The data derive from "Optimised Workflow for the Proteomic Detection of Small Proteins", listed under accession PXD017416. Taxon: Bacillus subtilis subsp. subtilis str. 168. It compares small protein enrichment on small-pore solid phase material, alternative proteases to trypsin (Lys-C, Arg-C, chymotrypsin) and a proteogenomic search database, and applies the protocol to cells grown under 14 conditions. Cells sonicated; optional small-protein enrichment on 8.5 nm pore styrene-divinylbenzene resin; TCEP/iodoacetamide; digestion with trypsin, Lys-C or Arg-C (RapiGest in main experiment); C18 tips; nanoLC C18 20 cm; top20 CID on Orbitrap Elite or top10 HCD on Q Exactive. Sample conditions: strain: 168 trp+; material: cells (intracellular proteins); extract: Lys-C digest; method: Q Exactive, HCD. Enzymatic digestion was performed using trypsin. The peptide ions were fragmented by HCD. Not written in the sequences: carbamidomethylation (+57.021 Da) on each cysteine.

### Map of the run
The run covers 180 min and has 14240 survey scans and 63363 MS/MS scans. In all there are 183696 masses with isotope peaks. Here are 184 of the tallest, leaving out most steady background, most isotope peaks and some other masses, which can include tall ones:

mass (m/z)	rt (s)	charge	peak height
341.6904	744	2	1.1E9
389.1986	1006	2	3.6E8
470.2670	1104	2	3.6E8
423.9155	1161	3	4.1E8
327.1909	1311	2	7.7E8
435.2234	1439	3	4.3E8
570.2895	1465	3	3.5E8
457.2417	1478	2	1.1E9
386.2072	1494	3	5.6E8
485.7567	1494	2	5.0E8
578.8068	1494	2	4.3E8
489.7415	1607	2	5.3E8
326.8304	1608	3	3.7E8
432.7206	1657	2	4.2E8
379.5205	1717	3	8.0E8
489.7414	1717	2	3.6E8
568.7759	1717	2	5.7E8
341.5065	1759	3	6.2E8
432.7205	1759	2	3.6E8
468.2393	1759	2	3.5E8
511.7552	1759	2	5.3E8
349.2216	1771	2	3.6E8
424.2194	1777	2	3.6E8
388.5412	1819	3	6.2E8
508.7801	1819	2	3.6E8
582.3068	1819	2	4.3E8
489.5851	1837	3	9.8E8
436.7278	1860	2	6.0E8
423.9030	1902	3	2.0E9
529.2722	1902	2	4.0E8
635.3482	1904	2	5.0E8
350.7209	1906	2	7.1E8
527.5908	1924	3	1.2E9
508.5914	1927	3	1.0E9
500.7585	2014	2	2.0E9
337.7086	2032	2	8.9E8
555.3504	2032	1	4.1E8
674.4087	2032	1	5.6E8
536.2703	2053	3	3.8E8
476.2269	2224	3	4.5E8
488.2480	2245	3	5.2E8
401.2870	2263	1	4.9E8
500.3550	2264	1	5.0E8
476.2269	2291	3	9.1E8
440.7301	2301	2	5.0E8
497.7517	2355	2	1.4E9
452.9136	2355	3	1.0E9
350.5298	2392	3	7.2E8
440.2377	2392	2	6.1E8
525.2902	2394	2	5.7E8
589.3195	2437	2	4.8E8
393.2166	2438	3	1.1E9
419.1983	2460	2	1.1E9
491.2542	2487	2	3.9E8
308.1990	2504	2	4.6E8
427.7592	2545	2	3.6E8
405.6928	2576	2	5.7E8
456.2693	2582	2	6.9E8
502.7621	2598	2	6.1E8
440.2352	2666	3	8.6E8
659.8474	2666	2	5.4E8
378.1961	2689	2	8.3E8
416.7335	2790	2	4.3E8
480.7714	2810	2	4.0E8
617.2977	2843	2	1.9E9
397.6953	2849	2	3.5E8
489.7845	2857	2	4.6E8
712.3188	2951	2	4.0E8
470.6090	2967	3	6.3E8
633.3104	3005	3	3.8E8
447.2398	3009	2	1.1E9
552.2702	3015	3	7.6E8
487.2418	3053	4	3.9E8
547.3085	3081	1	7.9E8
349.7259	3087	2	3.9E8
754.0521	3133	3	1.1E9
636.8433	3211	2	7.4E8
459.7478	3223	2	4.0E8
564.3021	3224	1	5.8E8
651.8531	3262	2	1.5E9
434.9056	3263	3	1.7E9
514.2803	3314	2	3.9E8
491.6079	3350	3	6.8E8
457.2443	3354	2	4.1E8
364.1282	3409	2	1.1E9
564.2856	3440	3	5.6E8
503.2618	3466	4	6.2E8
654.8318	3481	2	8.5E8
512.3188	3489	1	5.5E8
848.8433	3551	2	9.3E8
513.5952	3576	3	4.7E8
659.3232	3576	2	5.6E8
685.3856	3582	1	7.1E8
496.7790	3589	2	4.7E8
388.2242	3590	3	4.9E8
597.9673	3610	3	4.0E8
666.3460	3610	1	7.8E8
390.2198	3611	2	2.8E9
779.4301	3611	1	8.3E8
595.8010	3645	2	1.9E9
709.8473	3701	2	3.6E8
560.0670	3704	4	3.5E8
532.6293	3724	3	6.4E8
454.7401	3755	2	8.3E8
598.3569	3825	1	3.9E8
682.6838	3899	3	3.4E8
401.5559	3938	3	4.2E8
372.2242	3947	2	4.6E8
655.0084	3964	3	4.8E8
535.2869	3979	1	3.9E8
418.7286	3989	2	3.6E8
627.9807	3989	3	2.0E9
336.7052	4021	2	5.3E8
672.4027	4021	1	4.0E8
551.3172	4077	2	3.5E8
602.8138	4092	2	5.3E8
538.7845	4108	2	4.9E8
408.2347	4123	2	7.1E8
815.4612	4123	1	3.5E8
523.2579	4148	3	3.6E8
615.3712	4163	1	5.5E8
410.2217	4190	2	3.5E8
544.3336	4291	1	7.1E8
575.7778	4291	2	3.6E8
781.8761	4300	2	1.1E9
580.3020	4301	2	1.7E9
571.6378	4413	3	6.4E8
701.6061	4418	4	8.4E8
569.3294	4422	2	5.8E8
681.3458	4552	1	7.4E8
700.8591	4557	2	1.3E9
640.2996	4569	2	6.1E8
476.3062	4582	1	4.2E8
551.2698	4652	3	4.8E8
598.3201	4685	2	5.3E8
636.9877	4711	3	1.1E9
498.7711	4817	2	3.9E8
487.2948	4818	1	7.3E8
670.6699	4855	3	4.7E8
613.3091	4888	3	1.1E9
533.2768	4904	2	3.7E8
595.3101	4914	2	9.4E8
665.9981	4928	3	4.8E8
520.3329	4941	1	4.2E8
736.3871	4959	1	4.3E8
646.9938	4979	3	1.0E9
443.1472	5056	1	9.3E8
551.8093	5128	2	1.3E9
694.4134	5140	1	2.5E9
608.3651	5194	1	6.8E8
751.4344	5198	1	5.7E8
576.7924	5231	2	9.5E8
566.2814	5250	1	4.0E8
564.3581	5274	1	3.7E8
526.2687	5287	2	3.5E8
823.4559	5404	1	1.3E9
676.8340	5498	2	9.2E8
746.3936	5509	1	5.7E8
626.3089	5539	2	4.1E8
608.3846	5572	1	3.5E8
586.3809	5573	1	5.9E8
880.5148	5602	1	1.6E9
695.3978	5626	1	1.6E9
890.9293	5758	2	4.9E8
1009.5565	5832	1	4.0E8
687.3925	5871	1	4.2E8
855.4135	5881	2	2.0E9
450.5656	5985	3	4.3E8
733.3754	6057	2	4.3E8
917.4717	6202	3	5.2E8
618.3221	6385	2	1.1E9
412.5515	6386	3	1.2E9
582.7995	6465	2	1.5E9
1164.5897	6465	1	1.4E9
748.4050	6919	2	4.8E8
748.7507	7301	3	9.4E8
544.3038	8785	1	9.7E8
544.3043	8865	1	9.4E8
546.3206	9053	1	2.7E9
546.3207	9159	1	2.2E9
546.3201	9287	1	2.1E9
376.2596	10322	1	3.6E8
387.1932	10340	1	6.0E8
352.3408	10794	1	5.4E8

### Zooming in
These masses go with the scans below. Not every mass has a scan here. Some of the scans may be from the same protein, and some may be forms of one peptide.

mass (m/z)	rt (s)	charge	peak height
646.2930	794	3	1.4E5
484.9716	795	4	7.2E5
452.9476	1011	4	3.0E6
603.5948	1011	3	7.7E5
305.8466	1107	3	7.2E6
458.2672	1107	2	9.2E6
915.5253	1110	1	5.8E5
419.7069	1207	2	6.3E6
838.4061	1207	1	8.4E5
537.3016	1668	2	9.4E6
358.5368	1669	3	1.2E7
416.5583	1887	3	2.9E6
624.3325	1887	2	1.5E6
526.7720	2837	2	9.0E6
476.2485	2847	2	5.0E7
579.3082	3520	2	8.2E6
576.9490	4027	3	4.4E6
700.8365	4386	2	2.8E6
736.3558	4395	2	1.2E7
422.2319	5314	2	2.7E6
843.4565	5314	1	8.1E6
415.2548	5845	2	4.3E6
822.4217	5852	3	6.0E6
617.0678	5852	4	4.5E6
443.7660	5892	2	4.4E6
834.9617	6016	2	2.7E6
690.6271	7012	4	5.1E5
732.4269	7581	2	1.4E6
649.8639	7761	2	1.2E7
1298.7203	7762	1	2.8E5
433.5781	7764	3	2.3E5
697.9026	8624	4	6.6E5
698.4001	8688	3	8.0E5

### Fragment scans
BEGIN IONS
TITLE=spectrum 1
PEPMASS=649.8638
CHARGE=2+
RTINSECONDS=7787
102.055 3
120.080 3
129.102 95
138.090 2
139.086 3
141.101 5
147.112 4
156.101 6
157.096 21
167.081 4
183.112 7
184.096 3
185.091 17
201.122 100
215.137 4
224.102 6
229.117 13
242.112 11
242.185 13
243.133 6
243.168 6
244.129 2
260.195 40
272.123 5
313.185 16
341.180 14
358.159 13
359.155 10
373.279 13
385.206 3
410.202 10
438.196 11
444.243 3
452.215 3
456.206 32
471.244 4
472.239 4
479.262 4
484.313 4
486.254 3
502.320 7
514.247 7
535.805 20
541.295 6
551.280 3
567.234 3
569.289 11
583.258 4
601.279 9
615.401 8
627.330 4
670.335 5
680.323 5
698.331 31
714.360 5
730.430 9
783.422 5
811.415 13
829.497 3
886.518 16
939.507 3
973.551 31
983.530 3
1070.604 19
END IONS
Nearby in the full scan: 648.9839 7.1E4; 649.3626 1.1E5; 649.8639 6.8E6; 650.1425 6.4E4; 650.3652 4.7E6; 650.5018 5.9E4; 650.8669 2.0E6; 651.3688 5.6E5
Leading candidate: DLPSGVDIEIKL, almost certain, 99%
Annotated peaks:
201.122  a2
129.102  internal-GV-CO
260.195  y2
456.206  internal-PSGVD
973.551  y9
157.096  internal-GV
535.805  y10^2+
1070.604  y10
185.091  internal-PS
886.518  y8
341.180  internal-PSGV
229.117  b2
242.185  y2-H2O
358.159  internal-DIE
373.279  y3
569.289  b6
242.112  internal-PSG
359.155  internal-SGVD
730.430  y6
615.401  y5
502.320  y4
224.102  internal-PSG-H2O
243.133  internal-IE
243.168  y2-NH3
541.295  a6
272.123  internal-GVD
167.081  internal-PS-H2O
471.244  internal-DIEI
215.137  internal-IE-CO
484.313  y4-H2O
385.206  internal-GVDI
102.055  E immonium
452.215  b5-H2O
551.280  b6-H2O
829.497  y7
244.129  internal-SGV

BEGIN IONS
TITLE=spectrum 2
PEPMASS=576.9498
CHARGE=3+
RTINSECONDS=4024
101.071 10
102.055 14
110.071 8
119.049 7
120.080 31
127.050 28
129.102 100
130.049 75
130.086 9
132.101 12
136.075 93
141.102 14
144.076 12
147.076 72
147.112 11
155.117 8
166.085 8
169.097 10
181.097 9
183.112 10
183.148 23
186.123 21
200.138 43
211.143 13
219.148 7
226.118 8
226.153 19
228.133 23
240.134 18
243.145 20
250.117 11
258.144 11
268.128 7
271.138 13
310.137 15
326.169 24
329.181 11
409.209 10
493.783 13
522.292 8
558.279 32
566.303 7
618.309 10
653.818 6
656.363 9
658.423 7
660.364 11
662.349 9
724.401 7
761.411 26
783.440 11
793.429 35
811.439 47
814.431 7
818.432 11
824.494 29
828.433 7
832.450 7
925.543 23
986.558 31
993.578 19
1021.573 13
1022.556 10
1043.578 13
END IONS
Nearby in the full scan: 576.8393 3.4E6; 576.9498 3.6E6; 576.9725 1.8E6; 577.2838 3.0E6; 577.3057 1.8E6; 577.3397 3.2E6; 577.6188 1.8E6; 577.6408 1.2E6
Leading candidate: EKAKEFVDTGSNLYQ, highly likely, 85%
Annotated peaks:
136.075  Y immonium
130.049  y1-NH3
147.076  y1
120.080  F immonium
240.134  b2-H2O
310.137  y2
102.055  a1
258.144  b2
329.181  b3
101.071  Q immonium
832.450  b7
814.431  b7-H2O
653.818  b12^2+

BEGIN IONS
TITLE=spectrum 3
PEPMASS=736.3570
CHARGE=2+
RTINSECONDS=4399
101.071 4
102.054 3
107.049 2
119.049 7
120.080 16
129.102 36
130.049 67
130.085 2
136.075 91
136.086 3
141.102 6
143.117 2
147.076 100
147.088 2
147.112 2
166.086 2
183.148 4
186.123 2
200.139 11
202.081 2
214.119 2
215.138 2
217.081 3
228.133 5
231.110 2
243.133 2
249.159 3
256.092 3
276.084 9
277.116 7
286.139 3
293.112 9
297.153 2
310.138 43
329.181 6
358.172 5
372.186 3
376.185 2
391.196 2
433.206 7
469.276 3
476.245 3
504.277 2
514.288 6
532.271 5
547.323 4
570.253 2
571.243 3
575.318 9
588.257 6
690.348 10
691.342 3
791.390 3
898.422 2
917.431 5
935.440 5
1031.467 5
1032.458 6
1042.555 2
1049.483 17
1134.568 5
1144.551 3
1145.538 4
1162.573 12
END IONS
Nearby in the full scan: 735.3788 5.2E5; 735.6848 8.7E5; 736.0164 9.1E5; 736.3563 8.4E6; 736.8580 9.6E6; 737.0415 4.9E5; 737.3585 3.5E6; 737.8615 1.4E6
Compared with scan 2, this peptide measures about 257.13 Da lighter. Recurring here: scan 2's y1 and y2. Shifted by that mass: scan 2's b7 to 575.318 (b5 here).
Leading candidate: AKEFVDTGSNLYQ, almost certain, 98%
Annotated peaks:
147.076  y1
136.075  Y immonium
130.049  y1-NH3
310.138  y2
1049.483  b10
120.080  F immonium
1162.573  b11
200.139  b2
690.348  b6
575.318  b5
293.112  y2-NH3
277.116  internal-EF
329.181  b3
1032.458  b10-NH3
228.133  internal-NL
1031.467  b10-H2O
1134.568  a11
935.440  b9
917.431  b9-H2O
358.172  internal-EFV-H2O
1145.538  b11-NH3
101.071  Q immonium
547.323  a5
1144.551  b11-H2O
102.054  E immonium
476.245  b4
372.186  internal-GSNL
791.390  b7
217.081  internal-DT
202.081  internal-SN
376.185  internal-EFV
391.196  internal-NLY
504.277  internal-KEFV

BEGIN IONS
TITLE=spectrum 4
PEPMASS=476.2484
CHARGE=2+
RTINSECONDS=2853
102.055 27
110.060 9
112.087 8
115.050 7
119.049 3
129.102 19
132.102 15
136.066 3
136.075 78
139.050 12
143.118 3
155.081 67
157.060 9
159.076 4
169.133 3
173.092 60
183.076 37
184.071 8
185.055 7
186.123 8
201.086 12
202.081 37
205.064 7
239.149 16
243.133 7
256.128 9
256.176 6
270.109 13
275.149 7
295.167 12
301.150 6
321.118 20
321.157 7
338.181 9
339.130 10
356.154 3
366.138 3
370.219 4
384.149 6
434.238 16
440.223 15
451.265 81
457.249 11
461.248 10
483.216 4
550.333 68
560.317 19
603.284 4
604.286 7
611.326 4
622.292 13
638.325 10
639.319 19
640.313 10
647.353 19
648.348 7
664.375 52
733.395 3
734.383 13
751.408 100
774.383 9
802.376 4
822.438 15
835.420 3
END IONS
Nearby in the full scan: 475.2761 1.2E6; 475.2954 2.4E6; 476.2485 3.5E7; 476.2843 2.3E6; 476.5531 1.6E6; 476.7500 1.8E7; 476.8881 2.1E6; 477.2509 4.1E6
Leading candidate: EASNVRYL, almost certain, 99%
Annotated peaks:
751.408  y6
451.265  y3
136.075  Y immonium
550.333  y4
173.092  a2
664.375  y5
202.081  internal-SN
183.076  b2-H2O
102.055  a1
639.319  b6-H2O
647.353  y5-NH3
434.238  y3-NH3
822.438  y7
132.102  y1
270.109  b3-H2O
734.383  y6-NH3
201.086  b2
295.167  y2
457.249  internal-SNVR
184.071  internal-SN-H2O
112.087  R-NH3 immonium
301.150  internal-SNV
256.176  internal-VR
384.149  b4-H2O
370.219  internal-NVR
802.376  b7-H2O
483.216  b5-H2O
159.076  internal-AS
733.395  y6-H2O

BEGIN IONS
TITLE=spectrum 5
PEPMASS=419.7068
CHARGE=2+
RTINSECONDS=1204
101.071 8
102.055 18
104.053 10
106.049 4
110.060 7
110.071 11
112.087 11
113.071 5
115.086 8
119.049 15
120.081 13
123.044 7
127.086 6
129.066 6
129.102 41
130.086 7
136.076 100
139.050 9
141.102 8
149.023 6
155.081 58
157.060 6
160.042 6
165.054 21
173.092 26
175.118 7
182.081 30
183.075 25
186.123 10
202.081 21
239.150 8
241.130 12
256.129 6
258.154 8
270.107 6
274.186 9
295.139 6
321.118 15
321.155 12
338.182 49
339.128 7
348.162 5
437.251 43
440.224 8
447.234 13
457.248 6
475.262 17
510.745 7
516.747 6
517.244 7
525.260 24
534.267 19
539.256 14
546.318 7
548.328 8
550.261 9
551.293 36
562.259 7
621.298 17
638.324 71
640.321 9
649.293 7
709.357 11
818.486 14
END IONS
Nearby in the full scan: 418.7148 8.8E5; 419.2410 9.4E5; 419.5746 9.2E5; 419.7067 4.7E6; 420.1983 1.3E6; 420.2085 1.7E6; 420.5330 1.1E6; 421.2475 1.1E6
Against scan 4, the neutral mass is about 113.08 Da lighter. Shifted by that mass: scan 4's y2 to 182.081 (y1 here), y3 to 338.182 (y2 here), y4 to 437.251 (y3 here), y5 to 551.293 (y4 here), y6 to 638.324 (y5 here).
Leading candidate: EASNVRY, almost certain, 99%
Annotated peaks:
136.076  Y immonium
638.324  y5
338.182  y2
437.251  y3
551.293  y4
182.081  y1
173.092  a2
183.075  b2-H2O
202.081  internal-SN
534.267  y4-NH3
102.055  a1
621.298  y5-NH3
321.155  y2-NH3
709.357  y6
112.087  R-NH3 immonium
270.107  b3-H2O
457.248  internal-SNVR

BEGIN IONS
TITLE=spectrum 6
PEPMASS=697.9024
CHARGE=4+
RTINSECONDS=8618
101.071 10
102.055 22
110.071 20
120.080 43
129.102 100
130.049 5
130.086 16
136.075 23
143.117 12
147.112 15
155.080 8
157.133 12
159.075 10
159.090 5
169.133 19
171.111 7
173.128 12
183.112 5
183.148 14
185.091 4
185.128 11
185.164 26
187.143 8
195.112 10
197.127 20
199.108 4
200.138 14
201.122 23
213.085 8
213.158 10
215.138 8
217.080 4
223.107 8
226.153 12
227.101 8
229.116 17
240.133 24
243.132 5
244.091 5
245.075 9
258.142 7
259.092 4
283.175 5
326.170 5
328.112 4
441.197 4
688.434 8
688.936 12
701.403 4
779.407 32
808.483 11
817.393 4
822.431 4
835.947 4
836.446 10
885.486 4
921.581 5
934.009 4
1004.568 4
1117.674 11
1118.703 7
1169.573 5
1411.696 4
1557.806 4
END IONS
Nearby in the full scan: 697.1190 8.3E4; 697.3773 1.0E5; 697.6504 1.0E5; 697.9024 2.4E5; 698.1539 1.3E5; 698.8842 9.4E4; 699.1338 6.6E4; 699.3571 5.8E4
Leading candidate: LVEAGPKILPVLPDDLIERATASLEK picked at isotope +1, highly likely, 90%
Annotated peaks:
129.102  y1-H2O
779.407  y14^2+
185.164  a2
102.055  E immonium
130.086  y1-NH3
147.112  y1
808.483  b8
213.158  b2
836.446  y15^2+ isotope
258.142  y2-H2O
921.581  b9
934.009  y17^2+
835.947  y15^2+
885.486  y16^2+
1557.806  y14

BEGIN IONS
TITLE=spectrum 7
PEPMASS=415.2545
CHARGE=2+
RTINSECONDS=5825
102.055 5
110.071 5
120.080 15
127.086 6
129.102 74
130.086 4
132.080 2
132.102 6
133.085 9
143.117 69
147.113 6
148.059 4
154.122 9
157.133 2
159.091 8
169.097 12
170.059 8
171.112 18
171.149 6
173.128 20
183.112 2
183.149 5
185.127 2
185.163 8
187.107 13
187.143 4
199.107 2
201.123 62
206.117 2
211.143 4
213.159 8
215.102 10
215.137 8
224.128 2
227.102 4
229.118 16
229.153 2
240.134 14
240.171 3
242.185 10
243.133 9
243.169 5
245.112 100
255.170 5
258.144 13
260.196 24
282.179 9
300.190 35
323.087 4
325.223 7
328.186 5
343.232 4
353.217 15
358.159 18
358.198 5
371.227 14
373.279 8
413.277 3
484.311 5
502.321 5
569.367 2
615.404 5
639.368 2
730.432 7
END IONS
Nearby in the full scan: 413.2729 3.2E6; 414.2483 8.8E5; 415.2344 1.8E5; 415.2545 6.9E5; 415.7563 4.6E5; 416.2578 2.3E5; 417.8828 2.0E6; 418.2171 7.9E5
Against scan 1, the neutral mass is about 469.22 Da lighter. Recurring here: that scan's y2, y3, y4, y5 and y6.
Leading candidate: VDIEIKL, highly likely, 95%
Annotated peaks:
300.190  a3
260.196  y2
187.107  a2
242.185  y2-H2O
215.102  b2
373.279  y3
730.432  y6
132.102  y1
243.169  y2-NH3
615.404  y5
328.186  b3
484.311  y4-H2O
102.055  E immonium
502.321  y4

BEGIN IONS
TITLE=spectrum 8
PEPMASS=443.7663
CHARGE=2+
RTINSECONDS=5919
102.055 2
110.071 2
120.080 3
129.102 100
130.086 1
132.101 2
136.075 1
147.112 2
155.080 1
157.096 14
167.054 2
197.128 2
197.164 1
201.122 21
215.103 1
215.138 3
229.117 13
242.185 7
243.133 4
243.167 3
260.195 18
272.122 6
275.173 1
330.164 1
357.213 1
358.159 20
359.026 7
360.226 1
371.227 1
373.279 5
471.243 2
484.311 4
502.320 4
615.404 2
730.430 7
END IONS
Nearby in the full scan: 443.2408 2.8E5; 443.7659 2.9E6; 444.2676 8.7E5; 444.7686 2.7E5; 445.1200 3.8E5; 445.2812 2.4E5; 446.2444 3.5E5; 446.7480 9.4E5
Compared with scan 7, the neutral mass is about 57.02 Da heavier. The peaks in common include that scan's y1, y2, y3, y4, y5 and y6. Moved by the same mass: scan 7's b2 to 272.122 (b3 here).
Leading candidate: GVDIEIKL, almost certain, 99%
Annotated peaks:
129.102  a2
201.122  internal-DI-CO
358.159  internal-DIE
260.195  y2
157.096  b2
229.117  internal-DI
730.430  y6
242.185  y2-H2O
272.122  b3
373.279  y3
484.311  y4-H2O
243.133  internal-IE
502.320  y4
215.138  internal-IE-CO
243.167  y2-NH3
132.101  y1
471.243  internal-DIEI
615.404  y5
102.055  E immonium
371.227  internal-EIK
215.103  internal-VD

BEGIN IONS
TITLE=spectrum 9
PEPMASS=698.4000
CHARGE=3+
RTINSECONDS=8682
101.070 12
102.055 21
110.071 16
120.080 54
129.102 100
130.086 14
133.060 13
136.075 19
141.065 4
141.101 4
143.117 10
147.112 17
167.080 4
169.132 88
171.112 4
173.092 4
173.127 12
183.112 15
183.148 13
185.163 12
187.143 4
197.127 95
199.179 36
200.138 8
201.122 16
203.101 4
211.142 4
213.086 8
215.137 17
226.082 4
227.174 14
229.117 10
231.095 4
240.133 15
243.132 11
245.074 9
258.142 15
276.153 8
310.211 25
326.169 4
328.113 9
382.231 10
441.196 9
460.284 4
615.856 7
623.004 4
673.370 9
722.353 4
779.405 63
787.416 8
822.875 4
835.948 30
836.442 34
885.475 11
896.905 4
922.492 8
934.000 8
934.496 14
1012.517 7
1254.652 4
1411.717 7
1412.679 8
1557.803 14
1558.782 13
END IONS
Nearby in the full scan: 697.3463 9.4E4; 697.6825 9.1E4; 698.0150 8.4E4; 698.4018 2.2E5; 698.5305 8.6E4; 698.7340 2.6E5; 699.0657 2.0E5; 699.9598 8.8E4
Leading candidate: ILPVLPDDLIERATASLEK, highly likely, 90%
Annotated peaks:
129.102  y1-H2O
779.405  y14^2+
199.179  a2
836.442  y15^2+ isotope
835.948  y15^2+
310.211  internal-LPV
102.055  E immonium
147.112  y1
258.142  y2-H2O
130.086  y1-NH3
934.496  y17^2+ isotope
227.174  b2
1557.803  y14
885.475  y16^2+
441.196  internal-LPDD
328.113  internal-PDD
673.370  y12^2+
276.153  y2
934.000  y17^2+
615.856  y11^2+
623.004  y17^3+
722.353  y13-NH3^2+
326.169  internal-LPD

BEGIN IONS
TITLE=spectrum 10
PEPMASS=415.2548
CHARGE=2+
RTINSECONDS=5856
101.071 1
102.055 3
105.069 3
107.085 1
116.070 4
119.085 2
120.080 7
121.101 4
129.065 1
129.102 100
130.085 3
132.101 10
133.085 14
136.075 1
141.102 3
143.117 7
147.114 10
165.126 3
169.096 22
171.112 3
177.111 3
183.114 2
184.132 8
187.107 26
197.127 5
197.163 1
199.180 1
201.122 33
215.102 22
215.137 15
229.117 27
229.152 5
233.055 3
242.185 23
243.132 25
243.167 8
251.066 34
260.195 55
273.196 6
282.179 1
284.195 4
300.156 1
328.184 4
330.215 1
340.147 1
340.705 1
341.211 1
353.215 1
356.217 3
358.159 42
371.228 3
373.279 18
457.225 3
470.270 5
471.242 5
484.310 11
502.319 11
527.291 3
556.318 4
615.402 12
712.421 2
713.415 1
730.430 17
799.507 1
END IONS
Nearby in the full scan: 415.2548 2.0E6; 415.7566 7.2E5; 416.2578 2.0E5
The same precursor as scan 7. The peaks in common include scan 7's b2, b3, y1, y2, y3, y4, y5 and y6.
Leading candidate: VDIEIKL, almost certain, 99%
Annotated peaks:
260.195  y2
358.159  internal-DIE
187.107  a2
242.185  y2-H2O
215.102  b2
373.279  y3
730.430  y6
615.402  y5
502.319  y4
484.310  y4-H2O
132.101  y1
243.167  y2-NH3
471.242  internal-DIEI
328.184  b3
102.055  E immonium
371.228  internal-EIK
457.225  b4
356.217  internal-IEI
712.421  y6-H2O
340.705  b6-H2O^2+
353.215  internal-EIK-H2O
340.147  internal-DIE-H2O

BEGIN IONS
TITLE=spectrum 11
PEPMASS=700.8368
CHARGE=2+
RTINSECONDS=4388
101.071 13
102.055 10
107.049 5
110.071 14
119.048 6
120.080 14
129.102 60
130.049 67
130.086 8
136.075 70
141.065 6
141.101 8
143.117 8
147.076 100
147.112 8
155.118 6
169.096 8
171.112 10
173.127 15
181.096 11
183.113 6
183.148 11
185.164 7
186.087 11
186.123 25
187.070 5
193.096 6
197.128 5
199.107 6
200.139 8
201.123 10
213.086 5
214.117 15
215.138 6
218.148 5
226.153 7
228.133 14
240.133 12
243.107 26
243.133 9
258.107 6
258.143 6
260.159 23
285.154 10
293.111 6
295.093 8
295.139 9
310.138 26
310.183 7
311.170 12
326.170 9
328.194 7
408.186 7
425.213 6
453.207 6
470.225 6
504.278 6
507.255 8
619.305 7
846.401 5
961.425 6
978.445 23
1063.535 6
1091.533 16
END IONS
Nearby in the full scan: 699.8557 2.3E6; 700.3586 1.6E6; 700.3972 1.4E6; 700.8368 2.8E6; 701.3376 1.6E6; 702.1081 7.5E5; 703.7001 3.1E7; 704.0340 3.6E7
Relative to scan 3, this peptide measures about 71.04 Da lighter. Recurring here: that scan's y1 and y2. Moved by the same mass: scan 3's b3 to 258.143 (b2 here), b5 to 504.278 (b4 here), b6 to 619.305 (b5 here), b10 to 978.445 (b9 here), b11 to 1091.533 (b10 here).
Leading candidate: KEFVDTGSNLYQ, almost certain, 99%
Annotated peaks:
147.076  y1
136.075  Y immonium
130.049  y1-NH3
310.138  y2
978.445  b9
1091.533  b10
228.133  internal-NL
120.080  F immonium
101.071  Q immonium
240.133  b2-H2O
102.055  E immonium
200.139  internal-NL-CO
619.305  b5
258.143  b2
961.425  b9-NH3
293.111  y2-NH3
504.278  b4
1063.535  a10
846.401  b8-H2O

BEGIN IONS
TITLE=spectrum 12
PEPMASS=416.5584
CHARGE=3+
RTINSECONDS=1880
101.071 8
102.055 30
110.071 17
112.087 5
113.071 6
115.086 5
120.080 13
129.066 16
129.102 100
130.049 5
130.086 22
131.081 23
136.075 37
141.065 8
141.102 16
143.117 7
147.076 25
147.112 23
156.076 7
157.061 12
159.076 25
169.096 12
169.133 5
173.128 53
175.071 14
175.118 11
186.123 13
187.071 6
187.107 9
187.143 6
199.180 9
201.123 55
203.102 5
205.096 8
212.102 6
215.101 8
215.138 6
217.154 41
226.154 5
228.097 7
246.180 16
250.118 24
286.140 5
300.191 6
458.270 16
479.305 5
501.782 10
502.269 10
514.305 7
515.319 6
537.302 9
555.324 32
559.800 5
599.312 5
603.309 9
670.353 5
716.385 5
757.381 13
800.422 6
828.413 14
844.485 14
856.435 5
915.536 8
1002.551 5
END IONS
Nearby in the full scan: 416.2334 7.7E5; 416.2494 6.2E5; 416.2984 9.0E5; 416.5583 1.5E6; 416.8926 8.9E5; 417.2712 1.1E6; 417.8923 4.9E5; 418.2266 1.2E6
Leading candidate: SSASAAERLEVK, almost certain, 99%
Annotated peaks:
129.102  y1-H2O
102.055  E immonium
147.076  a2
147.112  y1
130.086  y1-NH3
458.270  y8^2+
246.180  y2
175.071  b2
844.485  y7
157.061  b2-H2O
501.782  y9^2+
537.302  y10^2+
915.536  y8
228.097  b3-H2O
1002.551  y9
112.087  R-NH3 immonium

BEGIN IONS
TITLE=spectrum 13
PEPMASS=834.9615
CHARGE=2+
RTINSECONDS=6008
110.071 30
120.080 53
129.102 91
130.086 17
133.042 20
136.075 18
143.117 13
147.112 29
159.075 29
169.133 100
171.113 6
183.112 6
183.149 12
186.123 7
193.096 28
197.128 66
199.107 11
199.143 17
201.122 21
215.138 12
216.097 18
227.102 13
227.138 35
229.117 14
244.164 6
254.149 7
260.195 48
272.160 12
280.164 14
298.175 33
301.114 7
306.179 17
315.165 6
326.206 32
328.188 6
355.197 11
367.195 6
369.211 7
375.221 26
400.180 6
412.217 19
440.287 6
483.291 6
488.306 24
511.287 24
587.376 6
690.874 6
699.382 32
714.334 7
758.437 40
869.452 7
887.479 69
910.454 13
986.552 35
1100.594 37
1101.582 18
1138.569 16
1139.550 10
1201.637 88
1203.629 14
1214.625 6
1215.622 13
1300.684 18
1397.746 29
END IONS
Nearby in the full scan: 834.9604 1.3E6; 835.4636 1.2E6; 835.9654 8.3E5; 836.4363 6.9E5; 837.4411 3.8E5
Leading candidate: TGLPVTNVEGNVIDLK, almost certain, 99%
Annotated peaks:
129.102  y1-H2O
1201.637  y11
887.479  y8
260.195  y2
758.437  y7
1100.594  y10
986.552  y9
298.175  internal-PVT
699.382  y13^2+
1397.746  y13
159.075  b2
147.112  y1
375.221  y3
511.287  internal-PVTNV
488.306  y4
412.217  internal-PVTN
130.086  y1-NH3
280.164  internal-PVT-H2O
272.160  b3
369.211  b4
254.149  b3-H2O
301.114  internal-EGN
244.164  a3
400.180  internal-NVEG
587.376  y5
690.874  y13-NH3^2+
315.165  internal-VTN

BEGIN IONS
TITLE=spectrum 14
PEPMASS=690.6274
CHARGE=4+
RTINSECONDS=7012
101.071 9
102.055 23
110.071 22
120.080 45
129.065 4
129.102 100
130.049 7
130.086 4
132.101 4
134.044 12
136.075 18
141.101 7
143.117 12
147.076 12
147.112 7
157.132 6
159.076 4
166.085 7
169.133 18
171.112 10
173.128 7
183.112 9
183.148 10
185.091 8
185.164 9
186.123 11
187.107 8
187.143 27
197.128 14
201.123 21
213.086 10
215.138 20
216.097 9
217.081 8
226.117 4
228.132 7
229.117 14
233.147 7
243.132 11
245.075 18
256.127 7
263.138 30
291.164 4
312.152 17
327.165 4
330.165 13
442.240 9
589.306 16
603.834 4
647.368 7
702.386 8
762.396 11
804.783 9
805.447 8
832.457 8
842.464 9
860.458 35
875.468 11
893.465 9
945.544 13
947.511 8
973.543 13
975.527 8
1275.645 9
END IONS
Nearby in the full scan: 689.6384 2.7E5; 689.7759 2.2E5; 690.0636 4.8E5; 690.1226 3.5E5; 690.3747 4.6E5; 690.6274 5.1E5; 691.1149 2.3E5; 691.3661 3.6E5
Leading candidate: RGVEFLTGLPVTNVEGNVIDLKDGSK picked at isotope +2, highly likely, 85%
Annotated peaks:
129.102  y1-H2O
120.080  F immonium
860.458  b8
102.055  E immonium
589.306  b5
973.543  b9
945.544  a9
762.396  y7
442.240  b4
832.457  a8
702.386  b6
147.112  y1
647.368  y6
130.086  y1-NH3
291.164  y3

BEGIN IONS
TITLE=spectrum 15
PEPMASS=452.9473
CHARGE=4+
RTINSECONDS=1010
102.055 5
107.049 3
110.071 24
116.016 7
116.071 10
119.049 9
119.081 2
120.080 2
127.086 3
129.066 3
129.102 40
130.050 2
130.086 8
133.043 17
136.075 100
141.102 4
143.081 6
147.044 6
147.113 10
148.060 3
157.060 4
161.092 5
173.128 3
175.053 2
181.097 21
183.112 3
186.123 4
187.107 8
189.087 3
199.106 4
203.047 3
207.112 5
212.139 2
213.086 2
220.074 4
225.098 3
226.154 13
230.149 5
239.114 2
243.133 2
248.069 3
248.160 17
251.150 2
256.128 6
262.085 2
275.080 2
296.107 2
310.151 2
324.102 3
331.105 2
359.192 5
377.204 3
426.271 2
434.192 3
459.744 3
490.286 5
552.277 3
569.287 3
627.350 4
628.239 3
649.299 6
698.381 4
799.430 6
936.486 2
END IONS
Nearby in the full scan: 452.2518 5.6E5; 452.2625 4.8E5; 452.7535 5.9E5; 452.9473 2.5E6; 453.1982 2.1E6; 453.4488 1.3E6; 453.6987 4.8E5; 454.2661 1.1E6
Leading candidate: YCSTCNSHTAHLETK, almost certain, 99%
Annotated peaks:
136.075  Y immonium
129.102  y1-H2O
110.071  H immonium
133.043  C(cam) immonium
248.160  y2
116.071  y2-NH3^2+
147.113  y1
130.086  y1-NH3
799.430  y7
649.299  y11^2+
490.286  y4
161.092  internal-ST-CO
359.192  y3-H2O
230.149  y2-H2O
102.055  E immonium
220.074  internal-CS-CO
627.350  y5
698.381  y6
189.087  internal-ST
324.102  b2
225.098  internal-SH
377.204  y3
459.744  y8-H2O^2+
248.069  internal-CS
569.287  y10^2+
296.107  a2
239.114  internal-HT
936.486  y8
262.085  internal-TC
310.151  internal-HTA
251.150  internal-HL
275.080  internal-CN
243.133  internal-LE

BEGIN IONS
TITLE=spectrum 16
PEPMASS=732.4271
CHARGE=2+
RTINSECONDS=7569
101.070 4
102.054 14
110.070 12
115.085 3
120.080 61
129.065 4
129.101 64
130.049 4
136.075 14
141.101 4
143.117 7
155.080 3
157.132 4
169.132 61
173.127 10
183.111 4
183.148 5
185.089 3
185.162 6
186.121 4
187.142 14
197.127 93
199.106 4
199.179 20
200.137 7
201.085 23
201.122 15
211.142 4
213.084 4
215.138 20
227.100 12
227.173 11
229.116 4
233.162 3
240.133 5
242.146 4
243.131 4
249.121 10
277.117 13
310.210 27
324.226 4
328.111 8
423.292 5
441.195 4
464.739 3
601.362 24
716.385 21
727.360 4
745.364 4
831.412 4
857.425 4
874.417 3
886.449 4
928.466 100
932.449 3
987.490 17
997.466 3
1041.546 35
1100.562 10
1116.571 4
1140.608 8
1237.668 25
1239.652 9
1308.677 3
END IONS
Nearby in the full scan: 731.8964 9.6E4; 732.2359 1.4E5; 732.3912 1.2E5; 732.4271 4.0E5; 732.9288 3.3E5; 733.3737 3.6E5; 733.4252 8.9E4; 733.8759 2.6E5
Compared with scan 9, the neutral mass is about 629.34 Da lighter. Shared peaks include that scan's b2. Shifted by that mass, divided by the ion's charge: scan 9's y14 to 928.466 (y8 here), y14^2+ to 464.739 (y8^2+ here).
Leading candidate: ILPVLPDDLIERA, almost certain, 99%
Annotated peaks:
928.466  y8
1041.546  y9
310.210  internal-LPV
1237.668  y11
601.362  y5
716.385  y6
199.179  a2
102.054  E immonium
227.173  b2
1140.608  y10
328.111  internal-PDD
423.292  b4
441.195  internal-LPDD
324.226  b3
831.412  y7
464.739  y8^2+

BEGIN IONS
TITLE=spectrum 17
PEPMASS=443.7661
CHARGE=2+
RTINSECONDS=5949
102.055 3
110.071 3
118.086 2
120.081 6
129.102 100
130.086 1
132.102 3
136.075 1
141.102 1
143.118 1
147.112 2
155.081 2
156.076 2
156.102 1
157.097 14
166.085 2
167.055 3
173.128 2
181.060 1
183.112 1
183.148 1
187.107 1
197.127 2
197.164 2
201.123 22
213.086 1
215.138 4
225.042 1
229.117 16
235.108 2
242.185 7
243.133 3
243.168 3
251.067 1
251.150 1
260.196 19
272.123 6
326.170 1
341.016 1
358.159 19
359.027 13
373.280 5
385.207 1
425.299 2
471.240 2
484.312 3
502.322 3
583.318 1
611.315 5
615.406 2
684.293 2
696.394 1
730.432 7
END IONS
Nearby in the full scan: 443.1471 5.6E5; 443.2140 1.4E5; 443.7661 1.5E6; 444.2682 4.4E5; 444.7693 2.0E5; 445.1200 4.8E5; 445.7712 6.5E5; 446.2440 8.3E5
The same precursor as scan 8. The peaks in common include scan 8's b2, b3, y1, y2, y3, y4, y5 and y6.
Leading candidate: GVDIEIKL, almost certain, 99%
Annotated peaks:
129.102  a2
201.123  internal-DI-CO
260.196  y2
358.159  internal-DIE
229.117  internal-DI
157.097  b2
730.432  y6
242.185  y2-H2O
272.123  b3
373.280  y3
215.138  internal-IE-CO
243.133  internal-IE
502.322  y4
484.312  y4-H2O
243.168  y2-NH3
102.055  E immonium
132.102  y1
615.406  y5
471.240  internal-DIEI
385.207  b4

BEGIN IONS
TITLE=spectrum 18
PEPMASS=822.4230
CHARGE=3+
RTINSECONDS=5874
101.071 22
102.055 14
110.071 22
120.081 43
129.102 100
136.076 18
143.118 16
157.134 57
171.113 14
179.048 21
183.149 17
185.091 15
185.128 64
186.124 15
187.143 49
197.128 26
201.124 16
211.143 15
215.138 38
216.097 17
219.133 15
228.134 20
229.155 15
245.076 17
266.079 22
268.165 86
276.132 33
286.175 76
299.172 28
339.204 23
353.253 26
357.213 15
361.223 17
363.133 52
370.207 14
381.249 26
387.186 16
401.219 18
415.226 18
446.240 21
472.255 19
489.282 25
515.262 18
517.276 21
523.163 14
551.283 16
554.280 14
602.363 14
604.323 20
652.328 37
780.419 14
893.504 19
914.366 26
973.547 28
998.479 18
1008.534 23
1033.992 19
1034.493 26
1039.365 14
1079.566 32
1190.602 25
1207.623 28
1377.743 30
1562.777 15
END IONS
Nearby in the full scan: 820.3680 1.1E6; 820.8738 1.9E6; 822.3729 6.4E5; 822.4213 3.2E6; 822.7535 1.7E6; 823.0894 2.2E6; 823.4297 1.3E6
Leading candidate: ALTIAGSDSSGGAGIQADLKTFQEK, almost certain, 99%
Annotated peaks:
129.102  y1-H2O
268.165  b3-H2O
286.175  b3
185.128  b2
157.134  a2
120.081  F immonium
652.328  y5
1079.566  y9
1377.743  y12
1207.623  y10
299.172  internal-GIQ
1034.493  y21^2+ isotope
381.249  b4-H2O
1190.602  y10-NH3
1008.534  y8
101.071  Q immonium
604.323  y10^2+
893.504  y7
1033.992  y21^2+
998.479  y20^2+
216.097  internal-AGS
551.283  y4
387.186  y3-NH3
357.213  internal-DLK
370.207  internal-AGIQ
780.419  y6
102.055  E immonium

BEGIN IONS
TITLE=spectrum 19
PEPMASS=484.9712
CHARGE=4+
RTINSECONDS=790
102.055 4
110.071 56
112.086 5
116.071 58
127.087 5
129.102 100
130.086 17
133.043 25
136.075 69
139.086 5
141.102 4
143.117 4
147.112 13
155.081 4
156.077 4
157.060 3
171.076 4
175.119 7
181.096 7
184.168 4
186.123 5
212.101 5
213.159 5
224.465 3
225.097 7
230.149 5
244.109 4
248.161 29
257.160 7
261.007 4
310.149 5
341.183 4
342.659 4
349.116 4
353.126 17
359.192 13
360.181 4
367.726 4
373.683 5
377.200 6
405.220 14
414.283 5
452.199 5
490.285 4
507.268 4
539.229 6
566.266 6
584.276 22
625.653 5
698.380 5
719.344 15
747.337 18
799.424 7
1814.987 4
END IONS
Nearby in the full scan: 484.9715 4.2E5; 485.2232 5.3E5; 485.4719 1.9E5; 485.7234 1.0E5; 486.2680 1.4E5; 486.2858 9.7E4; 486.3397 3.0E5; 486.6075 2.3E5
Relative to scan 15, this peptide measures about 128.10 Da heavier. Shared peaks include scan 15's y1, y2, y3, y4, y6 and y7. Shifted by that mass: that scan's b2 to 452.199 (b3 here).
Leading candidate: KYCSTCNSHTAHLETK, almost certain, 99%
Annotated peaks:
129.102  y1-H2O
136.075  Y immonium
116.071  y2-NH3^2+
110.071  H immonium
248.161  y2
133.043  C(cam) immonium
130.086  y1-NH3
359.192  y3-H2O
147.112  y1
799.424  y7
225.097  internal-SH
377.200  y3
539.229  b4
230.149  y2-H2O
310.149  internal-HTA
698.380  y6
452.199  b3
360.181  y3-NH3
490.285  y4
349.116  internal-CST
102.055  E immonium
341.183  y6-NH3^2+

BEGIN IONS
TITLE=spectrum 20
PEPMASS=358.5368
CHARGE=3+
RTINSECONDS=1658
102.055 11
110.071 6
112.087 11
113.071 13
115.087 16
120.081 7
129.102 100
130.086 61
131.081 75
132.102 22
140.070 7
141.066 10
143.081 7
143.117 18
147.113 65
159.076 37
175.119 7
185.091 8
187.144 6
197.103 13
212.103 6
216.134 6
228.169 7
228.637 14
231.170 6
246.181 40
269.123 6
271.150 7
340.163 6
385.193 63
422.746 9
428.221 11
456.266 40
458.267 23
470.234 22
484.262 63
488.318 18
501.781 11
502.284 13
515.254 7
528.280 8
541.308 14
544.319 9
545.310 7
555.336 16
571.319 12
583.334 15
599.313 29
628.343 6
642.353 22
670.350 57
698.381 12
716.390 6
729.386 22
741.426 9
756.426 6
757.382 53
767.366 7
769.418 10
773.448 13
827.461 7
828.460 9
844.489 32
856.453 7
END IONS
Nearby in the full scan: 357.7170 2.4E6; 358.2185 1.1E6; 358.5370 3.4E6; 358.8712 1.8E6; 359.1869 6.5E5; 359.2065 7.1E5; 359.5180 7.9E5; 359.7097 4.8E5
Against scan 12, the neutral mass is about 174.06 Da lighter. Recurring here: scan 12's y1, y2, y7, y8^2+ and y9^2+.
Leading candidate: ASAAERLEVK, almost certain, 99%
Annotated peaks:
129.102  y1-H2O
131.081  a2
147.113  y1
130.086  y1-NH3
246.181  y2
159.076  b2
844.489  y7
458.267  y8^2+
502.284  y9^2+ isotope
773.448  y6
501.781  y9^2+
102.055  E immonium
112.087  R-NH3 immonium
141.066  b2-H2O
422.746  y7^2+
528.280  internal-ERLE
228.169  y2-H2O
827.461  y7-NH3
756.426  y6-NH3
212.103  b3-H2O

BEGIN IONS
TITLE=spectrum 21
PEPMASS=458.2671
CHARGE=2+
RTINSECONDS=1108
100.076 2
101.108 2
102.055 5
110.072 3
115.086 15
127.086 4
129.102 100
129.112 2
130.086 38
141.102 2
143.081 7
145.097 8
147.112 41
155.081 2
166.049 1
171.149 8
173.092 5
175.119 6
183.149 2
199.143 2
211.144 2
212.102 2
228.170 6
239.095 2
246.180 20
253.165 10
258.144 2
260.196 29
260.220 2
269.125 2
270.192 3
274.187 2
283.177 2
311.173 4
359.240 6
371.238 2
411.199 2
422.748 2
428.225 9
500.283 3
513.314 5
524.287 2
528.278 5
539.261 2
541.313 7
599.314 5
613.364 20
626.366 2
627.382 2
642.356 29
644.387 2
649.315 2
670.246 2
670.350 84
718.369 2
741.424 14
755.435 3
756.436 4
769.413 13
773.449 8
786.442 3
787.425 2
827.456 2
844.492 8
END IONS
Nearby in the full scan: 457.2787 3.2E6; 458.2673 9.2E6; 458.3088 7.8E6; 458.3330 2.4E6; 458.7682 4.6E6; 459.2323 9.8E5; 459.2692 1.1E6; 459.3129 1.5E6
Against scan 20, the neutral mass is about 158.07 Da lighter. Recurring here: that scan's y1, y2, y6, y7 and y7^2+.
Leading candidate: AAERLEVK, almost certain, 99%
Annotated peaks:
129.102  y1-H2O
670.350  b6
147.112  y1
130.086  y1-NH3
642.356  a6
246.180  y2
115.086  a2
741.424  a7
769.413  b7
428.225  b4
773.449  y6
844.492  y7
541.313  b5
143.081  b2
228.170  y2-H2O
102.055  E immonium
513.314  a5
528.278  internal-ERLE
755.435  y6-H2O
270.192  internal-RL
411.199  b4-NH3
129.112  R immonium
524.287  b5-NH3
422.748  y7^2+
101.108  K immonium
627.382  y5-NH3
827.456  y7-NH3

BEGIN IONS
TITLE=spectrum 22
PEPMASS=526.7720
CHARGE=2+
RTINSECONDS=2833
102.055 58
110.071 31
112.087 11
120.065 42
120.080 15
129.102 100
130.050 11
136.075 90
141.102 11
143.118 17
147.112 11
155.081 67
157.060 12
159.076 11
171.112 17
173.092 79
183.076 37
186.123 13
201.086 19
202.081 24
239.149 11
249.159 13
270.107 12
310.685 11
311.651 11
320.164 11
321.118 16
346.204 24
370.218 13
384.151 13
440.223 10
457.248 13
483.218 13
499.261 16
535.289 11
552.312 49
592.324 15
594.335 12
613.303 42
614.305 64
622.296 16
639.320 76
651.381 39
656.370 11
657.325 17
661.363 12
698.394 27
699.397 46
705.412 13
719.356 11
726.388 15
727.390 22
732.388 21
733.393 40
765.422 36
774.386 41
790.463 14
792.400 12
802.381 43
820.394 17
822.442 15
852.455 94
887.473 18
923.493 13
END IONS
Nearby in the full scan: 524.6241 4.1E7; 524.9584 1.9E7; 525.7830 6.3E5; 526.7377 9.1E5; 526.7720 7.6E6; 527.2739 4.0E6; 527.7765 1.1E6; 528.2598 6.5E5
Compared with scan 4, this peptide measures about 101.05 Da heavier. Recurring here: scan 4's b2. Moved by the same mass: scan 4's y3 to 552.312 (y4 here), y4 to 651.381 (y5 here), y5 to 765.422 (y6 here), y6 to 852.455 (y7 here), y7 to 923.493 (y8 here).
Leading candidate: EASNVRYLT, almost certain, 99%
Annotated peaks:
852.455  y7
136.075  Y immonium
173.092  a2
639.320  b6-H2O
102.055  a1
552.312  y4
802.381  b7-H2O
120.065  y1
651.381  y5
183.076  b2-H2O
765.422  y6
202.081  internal-SN
201.086  b2
657.325  b6
820.394  b7
370.218  internal-NVR
923.493  y8
483.218  b5-H2O
384.151  b4-H2O
457.248  internal-SNVR
270.107  b3-H2O
792.400  a7
112.087  R-NH3 immonium
159.076  internal-AS
320.164  b6-H2O^2+
535.289  y4-NH3

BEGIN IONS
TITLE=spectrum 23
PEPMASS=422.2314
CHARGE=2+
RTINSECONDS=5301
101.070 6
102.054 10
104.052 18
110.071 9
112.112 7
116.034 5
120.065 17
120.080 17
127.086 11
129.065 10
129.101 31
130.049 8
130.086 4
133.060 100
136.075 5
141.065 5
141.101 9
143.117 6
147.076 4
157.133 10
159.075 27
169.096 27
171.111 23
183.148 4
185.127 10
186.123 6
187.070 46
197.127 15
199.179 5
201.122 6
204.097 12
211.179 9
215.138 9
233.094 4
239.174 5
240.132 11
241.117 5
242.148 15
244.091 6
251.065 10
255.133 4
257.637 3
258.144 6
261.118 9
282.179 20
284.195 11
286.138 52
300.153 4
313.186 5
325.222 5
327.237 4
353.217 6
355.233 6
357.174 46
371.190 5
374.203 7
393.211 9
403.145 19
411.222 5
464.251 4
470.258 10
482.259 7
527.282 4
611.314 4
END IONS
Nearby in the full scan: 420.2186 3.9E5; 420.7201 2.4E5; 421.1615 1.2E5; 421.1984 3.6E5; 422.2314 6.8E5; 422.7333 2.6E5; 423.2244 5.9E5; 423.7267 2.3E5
Leading candidate: DAVAIIGAN, almost certain, 99%
Annotated peaks:
133.060  y1
286.138  b3
187.070  b2
357.174  b4
159.075  a2
171.111  internal-AV
242.148  internal-AVA
204.097  y2
284.195  internal-VAI
129.065  internal-GA
185.127  internal-AI
157.133  internal-AI-CO
470.258  b5
261.118  y3
374.203  y4
143.117  internal-AV-CO
355.233  internal-AVAI
244.091  y3-NH3
258.144  a3
101.070  internal-GA-CO
116.034  y1-NH3

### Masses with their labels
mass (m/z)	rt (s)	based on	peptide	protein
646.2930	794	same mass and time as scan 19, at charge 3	KYCSTCNSHTAHLETK	rpmGB
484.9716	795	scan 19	KYCSTCNSHTAHLETK	rpmGB
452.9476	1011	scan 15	YCSTCNSHTAHLETK	rpmGB
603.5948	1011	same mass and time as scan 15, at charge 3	YCSTCNSHTAHLETK	rpmGB
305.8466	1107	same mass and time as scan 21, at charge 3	AAERLEVK	rpmGB
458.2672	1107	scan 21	AAERLEVK	rpmGB
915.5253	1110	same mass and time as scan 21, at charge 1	AAERLEVK	rpmGB
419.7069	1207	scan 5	EASNVRY	yjlD
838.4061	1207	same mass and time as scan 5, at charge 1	EASNVRY	yjlD
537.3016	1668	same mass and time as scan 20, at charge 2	ASAAERLEVK	rpmGB
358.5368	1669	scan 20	ASAAERLEVK	rpmGB
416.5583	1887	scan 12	SSASAAERLEVK	rpmGB
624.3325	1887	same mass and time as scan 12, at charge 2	SSASAAERLEVK	rpmGB
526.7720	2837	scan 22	EASNVRYLT	yjlD
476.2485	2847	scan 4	EASNVRYL	yjlD
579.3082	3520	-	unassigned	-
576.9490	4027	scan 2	EKAKEFVDTGSNLYQ	thiC
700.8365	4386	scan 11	KEFVDTGSNLYQ	thiC
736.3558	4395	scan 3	AKEFVDTGSNLYQ	thiC
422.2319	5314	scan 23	DAVAIIGAN	yjlD
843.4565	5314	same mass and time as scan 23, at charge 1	DAVAIIGAN	yjlD
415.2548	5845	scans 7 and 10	VDIEIKL	rpsJ
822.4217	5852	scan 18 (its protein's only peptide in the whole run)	ALTIAGSDSSGGAGIQADLKTFQEK	pdxK (rests on one peptide)
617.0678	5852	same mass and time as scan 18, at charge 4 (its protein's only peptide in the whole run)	ALTIAGSDSSGGAGIQADLKTFQEK	pdxK (rests on one peptide)
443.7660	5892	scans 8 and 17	GVDIEIKL	rpsJ
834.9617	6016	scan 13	TGLPVTNVEGNVIDLK	yjlD
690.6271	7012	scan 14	RGVEFLTGLPVTNVEGNVIDLKDGSK picked at isotope +2	yjlD
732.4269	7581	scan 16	ILPVLPDDLIERA	yjlD
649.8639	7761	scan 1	DLPSGVDIEIKL	rpsJ
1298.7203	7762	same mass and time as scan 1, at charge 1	DLPSGVDIEIKL	rpsJ
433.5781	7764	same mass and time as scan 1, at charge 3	DLPSGVDIEIKL	rpsJ
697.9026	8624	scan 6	LVEAGPKILPVLPDDLIERATASLEK picked at isotope +1	yjlD
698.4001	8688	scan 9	ILPVLPDDLIERATASLEK	yjlD

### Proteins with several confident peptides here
- Scans 1, 7, 8, 10 and 17: 3 peptides of Small ribosomal subunit protein uS10 (rpsJ, P21471). These scans cover residues 91-102 of its 102 residues.
- Scans 2, 3 and 11: 3 peptides of Phosphomethylpyrimidine synthase (thiC, P45740). These scans cover residues 576-590 of its 590 residues.
- Scans 4, 5, 6, 9, 13, 14, 16, 22 and 23: 9 peptides of NADH dehydrogenase-like protein YjlD (yjlD, P80861). These scans cover residues 195-246, 352-360 and 374-382 of its 392 residues.
- Scans 12, 15, 19, 20 and 21: 5 peptides of Large ribosomal subunit protein bL33B (rpmGB, Q06798). These scans cover residues 22-49 of its 49 residues.